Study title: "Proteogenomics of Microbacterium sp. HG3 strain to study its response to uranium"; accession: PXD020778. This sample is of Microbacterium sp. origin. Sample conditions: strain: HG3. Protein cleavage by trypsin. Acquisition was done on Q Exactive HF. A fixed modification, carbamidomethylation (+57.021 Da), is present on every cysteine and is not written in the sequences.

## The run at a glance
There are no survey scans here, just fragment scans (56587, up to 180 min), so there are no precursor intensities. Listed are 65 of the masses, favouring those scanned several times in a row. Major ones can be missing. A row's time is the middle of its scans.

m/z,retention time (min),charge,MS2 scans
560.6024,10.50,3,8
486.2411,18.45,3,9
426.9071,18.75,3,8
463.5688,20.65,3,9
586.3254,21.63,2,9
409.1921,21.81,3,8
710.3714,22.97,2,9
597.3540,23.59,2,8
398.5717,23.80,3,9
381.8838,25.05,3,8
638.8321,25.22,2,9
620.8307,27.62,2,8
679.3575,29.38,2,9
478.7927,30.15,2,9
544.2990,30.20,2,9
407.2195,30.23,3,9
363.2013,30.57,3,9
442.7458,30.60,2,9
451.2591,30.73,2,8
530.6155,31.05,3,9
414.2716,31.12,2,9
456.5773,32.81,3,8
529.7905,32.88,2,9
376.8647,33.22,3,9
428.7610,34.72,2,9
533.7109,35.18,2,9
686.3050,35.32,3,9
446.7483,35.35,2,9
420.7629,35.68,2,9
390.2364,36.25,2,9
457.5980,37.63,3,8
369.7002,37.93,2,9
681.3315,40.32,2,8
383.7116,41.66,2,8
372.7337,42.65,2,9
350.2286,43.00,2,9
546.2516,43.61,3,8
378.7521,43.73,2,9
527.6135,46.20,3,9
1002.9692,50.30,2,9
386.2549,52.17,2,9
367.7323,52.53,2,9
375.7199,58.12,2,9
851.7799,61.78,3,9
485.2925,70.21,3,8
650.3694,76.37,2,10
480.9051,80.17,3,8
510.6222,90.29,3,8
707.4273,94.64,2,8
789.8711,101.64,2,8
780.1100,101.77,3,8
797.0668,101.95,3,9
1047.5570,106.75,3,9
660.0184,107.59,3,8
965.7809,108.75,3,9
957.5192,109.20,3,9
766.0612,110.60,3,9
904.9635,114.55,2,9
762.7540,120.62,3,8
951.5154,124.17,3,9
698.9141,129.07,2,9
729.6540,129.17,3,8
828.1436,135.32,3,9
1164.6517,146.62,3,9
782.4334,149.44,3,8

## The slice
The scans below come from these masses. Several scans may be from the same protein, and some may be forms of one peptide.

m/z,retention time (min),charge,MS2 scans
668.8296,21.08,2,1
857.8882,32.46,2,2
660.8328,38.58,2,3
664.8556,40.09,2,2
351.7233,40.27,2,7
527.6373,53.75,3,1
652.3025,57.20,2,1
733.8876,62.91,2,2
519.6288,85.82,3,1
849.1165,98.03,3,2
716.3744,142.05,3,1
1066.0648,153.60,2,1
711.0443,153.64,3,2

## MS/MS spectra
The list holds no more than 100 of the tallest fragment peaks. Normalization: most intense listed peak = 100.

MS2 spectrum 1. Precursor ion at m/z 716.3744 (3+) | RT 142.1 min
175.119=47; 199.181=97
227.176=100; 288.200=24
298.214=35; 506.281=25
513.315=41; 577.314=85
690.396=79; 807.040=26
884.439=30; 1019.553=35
Assignments:
175.12 y1 +R
288.20 y2 +L
506.28 y4 +M(+15.99)A
577.31 y5 +A
690.40 y6 +L
1019.55 y9 +TDL
227.18 b2 +IL
298.21 b3 +A
884.44 b8
513.32 y5-CH4SO
199.18 a2
Peptide: ILAVDDEQMLTDLLAM(+15.99)ALR
Certainty: very strong, 99%
Runners-up: -
Protein: Response regulator transcription factor (F6W70_14955, A0AAD3X1P4, Microbacterium maritypicum)

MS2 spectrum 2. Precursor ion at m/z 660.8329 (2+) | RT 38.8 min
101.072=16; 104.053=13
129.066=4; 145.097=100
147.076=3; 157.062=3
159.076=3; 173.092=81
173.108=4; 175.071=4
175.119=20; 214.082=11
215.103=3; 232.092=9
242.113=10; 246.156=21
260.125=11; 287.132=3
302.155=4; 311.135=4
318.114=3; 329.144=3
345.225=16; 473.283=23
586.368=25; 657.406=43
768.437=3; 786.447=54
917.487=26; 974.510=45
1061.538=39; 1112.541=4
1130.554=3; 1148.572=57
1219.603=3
Assignments:
175.12 y1 +R
246.16 y2 +A
345.23 y3 +V
473.28 y4 +Q
586.37 y5 +L
657.41 y6 +A
786.45 y7 +E
917.49 y8 +M
974.51 y9 +G
1061.54 y10 +S
1148.57 y11 +S
1219.60 y12 +A
173.09 b2 +TA
260.13 b3 +S
768.44 y7-H2O
1130.55 y11-H2O
242.11 b3-H2O
329.14 b4-H2O
145.10 a2
147.08 int(SS-CO)
157.06 int(SS-H2O)
159.08 int(AS)
175.07 int(SS)
214.08 int(SSG-H2O)
232.09 int(SSG)
318.11 int(GME)
101.07 imm Q
104.05 imm M
Peptide: TASSGMEALQVAR
Certainty: very strong, 99%
Runners-up: -
Protein: Response regulator transcription factor (F6W70_14955, A0AAD3X1P4, Microbacterium maritypicum)

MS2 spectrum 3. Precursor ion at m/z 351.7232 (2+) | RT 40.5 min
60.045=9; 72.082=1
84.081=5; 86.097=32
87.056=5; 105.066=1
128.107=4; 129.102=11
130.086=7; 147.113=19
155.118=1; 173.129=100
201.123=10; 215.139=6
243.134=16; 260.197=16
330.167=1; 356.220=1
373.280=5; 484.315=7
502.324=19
Assignments: no assignments
Peptide: no reliable match

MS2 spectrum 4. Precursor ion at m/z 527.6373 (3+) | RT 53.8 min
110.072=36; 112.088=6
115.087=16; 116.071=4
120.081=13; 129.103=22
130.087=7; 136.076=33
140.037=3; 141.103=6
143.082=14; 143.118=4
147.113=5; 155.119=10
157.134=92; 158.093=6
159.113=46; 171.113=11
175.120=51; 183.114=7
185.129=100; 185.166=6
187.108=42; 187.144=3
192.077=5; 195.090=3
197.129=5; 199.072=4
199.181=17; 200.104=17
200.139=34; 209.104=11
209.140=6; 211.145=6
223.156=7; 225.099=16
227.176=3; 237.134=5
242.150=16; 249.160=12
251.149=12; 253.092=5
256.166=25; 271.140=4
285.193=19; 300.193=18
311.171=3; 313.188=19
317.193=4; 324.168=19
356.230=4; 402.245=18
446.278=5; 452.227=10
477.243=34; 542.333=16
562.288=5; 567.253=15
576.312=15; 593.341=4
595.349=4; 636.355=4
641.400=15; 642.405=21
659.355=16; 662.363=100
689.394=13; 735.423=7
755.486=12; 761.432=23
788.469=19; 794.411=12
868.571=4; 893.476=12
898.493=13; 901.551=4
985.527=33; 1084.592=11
Assignments:
175.12 y1 +R
402.25 y4 +GAV
662.36 y6 +PY
761.43 y7 +V
898.49 y8 +H
985.53 y9 +S
1084.59 y10 +V
185.13 b2 +LA
256.17 b3 +A
158.09 y1-NH3
157.13 a2
115.09 int(AA-CO)
143.08 int(AA)
143.12 int(GL-CO)
159.11 int(VS-CO)
171.11 int(GL)
187.11 int(VS)
197.13 int(VP)
200.10 int(AAG)
209.14 int(HV-CO)
225.10 int(SH)
237.13 int(HV)
242.15 int(AGL)
271.14 int(AAAG)
300.19 int(LVS)
313.19 int(AAGL)
324.17 int(VSH)
110.07 imm H
112.09 imm R-NH3
136.08 imm Y
Peptide: LAAAGLVSHVPYGAVR
Certainty: very strong, 99%
Runners-up: -
Protein: Metal-dependent transcriptional regulator (NMQ05_16485, A0ACD4B5F3, Microbacterium maritypicum)

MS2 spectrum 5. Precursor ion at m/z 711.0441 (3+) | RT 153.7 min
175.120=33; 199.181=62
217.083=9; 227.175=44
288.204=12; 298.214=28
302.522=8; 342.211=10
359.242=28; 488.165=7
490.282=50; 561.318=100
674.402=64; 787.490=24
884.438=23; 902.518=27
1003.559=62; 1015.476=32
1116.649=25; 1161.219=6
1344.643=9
Against scan 1, this peptide measures about 15.99 Da lighter. Recurring here: that scan's b2, b3, b8, y1 and y2. Moved by the same mass: scan 1's y4 to 490.28, y5 to 561.32, y6 to 674.40, y9 to 1003.56.
Assignments:
175.12 y1 +R
288.20 y2 +L
359.24 y3 +A
490.28 y4 +M
561.32 y5 +A
674.40 y6 +L
787.49 y7 +L
902.52 y8 +D
1003.56 y9 +T
1116.65 y10 +L
227.18 b2 +IL
298.21 b3 +A
884.44 b8
1015.48 b9 +M
1344.64 b12 +LTD
342.21 y3-NH3
199.18 a2
217.08 int(TD)
488.17 int(DDEQ)
Peptide: ILAVDDEQMLTDLLAMALR
Certainty: very strong, 99%
Runners-up: -
Protein: Response regulator transcription factor (F6W70_14955, A0AAD3X1P4, Microbacterium maritypicum)

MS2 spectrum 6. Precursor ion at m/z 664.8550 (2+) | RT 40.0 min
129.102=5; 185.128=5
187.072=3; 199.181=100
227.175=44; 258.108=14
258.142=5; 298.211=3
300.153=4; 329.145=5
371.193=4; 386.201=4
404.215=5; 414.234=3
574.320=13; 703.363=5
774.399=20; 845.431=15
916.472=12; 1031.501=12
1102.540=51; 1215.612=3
Assignments: no assignments
Peptide: unknown

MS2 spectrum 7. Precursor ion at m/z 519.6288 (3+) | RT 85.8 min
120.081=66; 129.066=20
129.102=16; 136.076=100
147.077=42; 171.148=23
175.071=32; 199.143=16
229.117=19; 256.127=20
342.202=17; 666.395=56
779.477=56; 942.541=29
Assignments:
666.40 y5
779.48 y6 +I
942.54 y7 +Y
175.07 b2 +SS
129.10 y1-H2O
256.13 b3-H2O
147.08 a2
171.15 int(VV-CO)
199.14 int(VV)
229.12 int(VE)
342.20 int(VEL)
136.08 imm Y
Peptide: SSVVELYISYLRK
Certainty: strong, 90%
Runners-up: -
Protein: Response regulator transcription factor (F6W70_14955, A0AAD3X1P4, Microbacterium maritypicum)

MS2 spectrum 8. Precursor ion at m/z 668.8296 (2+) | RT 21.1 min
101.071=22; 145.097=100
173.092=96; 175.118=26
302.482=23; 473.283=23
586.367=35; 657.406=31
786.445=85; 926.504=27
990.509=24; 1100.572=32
Compared with scan 2, this peptide measures about 15.99 Da heavier. Recurring here: that scan's b2, y1, y4, y5, y6 and y7. Moved by the same mass: that scan's y9 to 990.51.
Assignments:
175.12 y1 +R
473.28 y4 +QVA
586.37 y5 +L
657.41 y6 +A
786.45 y7 +E
990.51 y9 +GM(+15.99)
173.09 b2 +TA
926.50 y9-CH4SO
1100.57 y11-CH4SO
145.10 a2
101.07 imm Q
Peptide: TASSGM(+15.99)EALQVAR
Certainty: very strong, 99%
Runners-up: -
Protein: Response regulator transcription factor (F6W70_14955, A0AAD3X1P4, Microbacterium maritypicum)

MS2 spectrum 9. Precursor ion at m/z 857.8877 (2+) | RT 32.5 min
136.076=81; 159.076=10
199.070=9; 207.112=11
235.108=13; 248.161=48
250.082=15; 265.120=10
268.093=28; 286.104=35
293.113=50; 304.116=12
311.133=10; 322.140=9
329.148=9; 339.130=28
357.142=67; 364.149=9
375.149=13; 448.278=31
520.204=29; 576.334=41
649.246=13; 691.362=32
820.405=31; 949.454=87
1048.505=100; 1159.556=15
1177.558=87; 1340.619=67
Assignments:
248.16 y2 +TK
448.28 y4 +TV
576.33 y6 +GA
691.36 y7 +D
820.41 y8 +E
949.45 y9 +E
1048.51 y10 +V
1177.56 y11 +E
1340.62 y12 +Y
304.12 b3 +ESS
375.15 b4 +A
1159.56 y11-H2O
199.07 b2-H2O
286.10 b3-H2O
357.14 b4-H2O
520.20 b5-H2O
649.25 b6-H2O
159.08 int(SA)
207.11 int(AY-CO)
235.11 int(AY)
265.12 int(YE-CO)
293.11 int(YE)
322.14 int(SAY)
364.15 int(AYE)
136.08 imm Y
Peptide: ESSAYEVEEDGATVTK
Certainty: very strong, 99%
Runners-up: -

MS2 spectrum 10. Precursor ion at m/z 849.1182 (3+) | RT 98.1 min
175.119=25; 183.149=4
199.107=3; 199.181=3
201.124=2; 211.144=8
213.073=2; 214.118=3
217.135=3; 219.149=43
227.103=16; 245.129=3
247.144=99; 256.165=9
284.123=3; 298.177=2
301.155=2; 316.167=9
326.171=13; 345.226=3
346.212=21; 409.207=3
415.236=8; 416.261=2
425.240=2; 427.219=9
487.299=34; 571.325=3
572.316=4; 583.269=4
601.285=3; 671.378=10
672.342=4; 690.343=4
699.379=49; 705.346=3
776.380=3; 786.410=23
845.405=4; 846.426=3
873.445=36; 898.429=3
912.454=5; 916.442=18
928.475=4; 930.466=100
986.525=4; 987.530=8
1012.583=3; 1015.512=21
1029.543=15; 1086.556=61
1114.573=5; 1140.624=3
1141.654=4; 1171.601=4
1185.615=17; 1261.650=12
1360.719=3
Assignments:
175.12 y1 +R
345.23 y3 +AV
416.26 y4 +A
487.30 y5 +A
699.38 y7 +PD
786.41 y8 +S
873.45 y9 +S
930.47 y10 +G
1029.54 y11 +V
1086.56 y12 +G
1185.62 y13 +V
247.14 b2 +VF
346.21 b3 +V
671.38 b6 +PEV
1261.65 b12
1360.72 b13 +V
912.45 y10-H2O
928.48 b9-H2O
219.15 a2
199.11 int(PE-CO)
201.12 int(VT)
214.12 int(GVG)
217.14 int(PF-CO)
227.10 int(PE)
245.13 int(PF)
256.17 int(VVG)
284.12 int(PDA)
316.17 int(PFA)
326.17 int(VPE)
415.24 int(PFAV)
425.24 int(VPEV)
427.22 int(PEVT)
571.33 int(PFAVVG)
601.29 int(PEVTSS)
Peptide: VFVPEVTSSPFAVVGVGSSPDAAAVR
Certainty: very strong, 99%
Runners-up: -

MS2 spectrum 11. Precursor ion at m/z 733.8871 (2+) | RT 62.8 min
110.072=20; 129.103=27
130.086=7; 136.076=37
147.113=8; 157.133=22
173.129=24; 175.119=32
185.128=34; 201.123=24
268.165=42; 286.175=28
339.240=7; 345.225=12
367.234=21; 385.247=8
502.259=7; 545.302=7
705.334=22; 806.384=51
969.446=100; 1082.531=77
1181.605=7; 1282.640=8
Assignments:
175.12 y1 +R
345.23 y3 +GL
545.30 y5 +AE
705.33 y6 +C
806.38 y7 +T
969.45 y8 +Y
1082.53 y9 +L
1181.61 y10 +V
1282.64 y11 +T
185.13 b2 +LA
286.18 b3 +T
385.25 b4 +V
268.17 b3-H2O
367.23 b4-H2O
157.13 a2
173.13 int(TV-CO)
201.12 int(TV)
136.08 imm Y
Peptide: LATVLYTCAEGLR
Certainty: very strong, 99%
Runners-up: -

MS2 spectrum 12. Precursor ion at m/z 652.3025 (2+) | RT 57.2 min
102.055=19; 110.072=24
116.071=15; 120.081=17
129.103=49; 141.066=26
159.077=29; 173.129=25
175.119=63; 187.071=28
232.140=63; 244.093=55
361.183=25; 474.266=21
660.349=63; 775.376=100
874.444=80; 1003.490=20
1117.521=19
Assignments:
175.12 y1 +R
232.14 y2 +G
361.18 y3 +E
474.27 y4 +I
660.35 y5 +W
775.38 y6 +D
874.44 y7 +V
1003.49 y8 +E
1117.52 y9 +N
187.07 b2 +GE
159.08 a2
244.09 int(EN)
102.06 imm E
Peptide: GENEVDWIEGR
Certainty: very strong, 99%
Runners-up: -

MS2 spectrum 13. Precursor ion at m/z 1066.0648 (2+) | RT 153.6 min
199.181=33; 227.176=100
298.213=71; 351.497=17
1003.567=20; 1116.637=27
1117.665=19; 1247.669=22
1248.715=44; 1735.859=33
Same neutral mass as scan 5, in a different charge state and at about the same time. Recurring here: scan 5's b2, b3, y9 and y10.
Assignments:
1003.57 y9
1116.64 y10 +L
1247.67 y11 +M
227.18 b2 +IL
298.21 b3 +A
199.18 a2
Peptide: ILAVDDEQMLTDLLAMALR
Certainty: strong, 90%
Runners-up: -
Protein: Response regulator transcription factor (F6W70_14955, A0AAD3X1P4, Microbacterium maritypicum)

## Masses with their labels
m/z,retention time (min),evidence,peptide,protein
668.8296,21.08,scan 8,TASSGM(+15.99)EALQVAR,Response regulator transcription factor (A0AAD3X1P4)
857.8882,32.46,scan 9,ESSAYEVEEDGATVTK,-
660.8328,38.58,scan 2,TASSGMEALQVAR,Response regulator transcription factor (A0AAD3X1P4)
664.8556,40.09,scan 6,not assigned,-
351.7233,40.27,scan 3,not assigned,-
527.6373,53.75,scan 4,LAAAGLVSHVPYGAVR,Metal-dependent transcriptional regulator (A0ACD4B5F3)
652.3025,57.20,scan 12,GENEVDWIEGR,-
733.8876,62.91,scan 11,LATVLYTCAEGLR,-
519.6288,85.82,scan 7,SSVVELYISYLRK,Response regulator transcription factor (A0AAD3X1P4)
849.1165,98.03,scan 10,VFVPEVTSSPFAVVGVGSSPDAAAVR,-
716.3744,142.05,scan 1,ILAVDDEQMLTDLLAM(+15.99)ALR,Response regulator transcription factor (A0AAD3X1P4)
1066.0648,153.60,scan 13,ILAVDDEQMLTDLLAMALR,Response regulator transcription factor (A0AAD3X1P4)
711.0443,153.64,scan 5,ILAVDDEQMLTDLLAMALR,Response regulator transcription factor (A0AAD3X1P4)

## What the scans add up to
- Scans 1, 2, 5, 7, 8 and 13: 3 peptides of Response regulator transcription factor (F6W70_14955, A0AAD3X1P4, Microbacterium maritypicum). These scans cover residues 18-36, 44-56 and 206-218 of its 242 residues.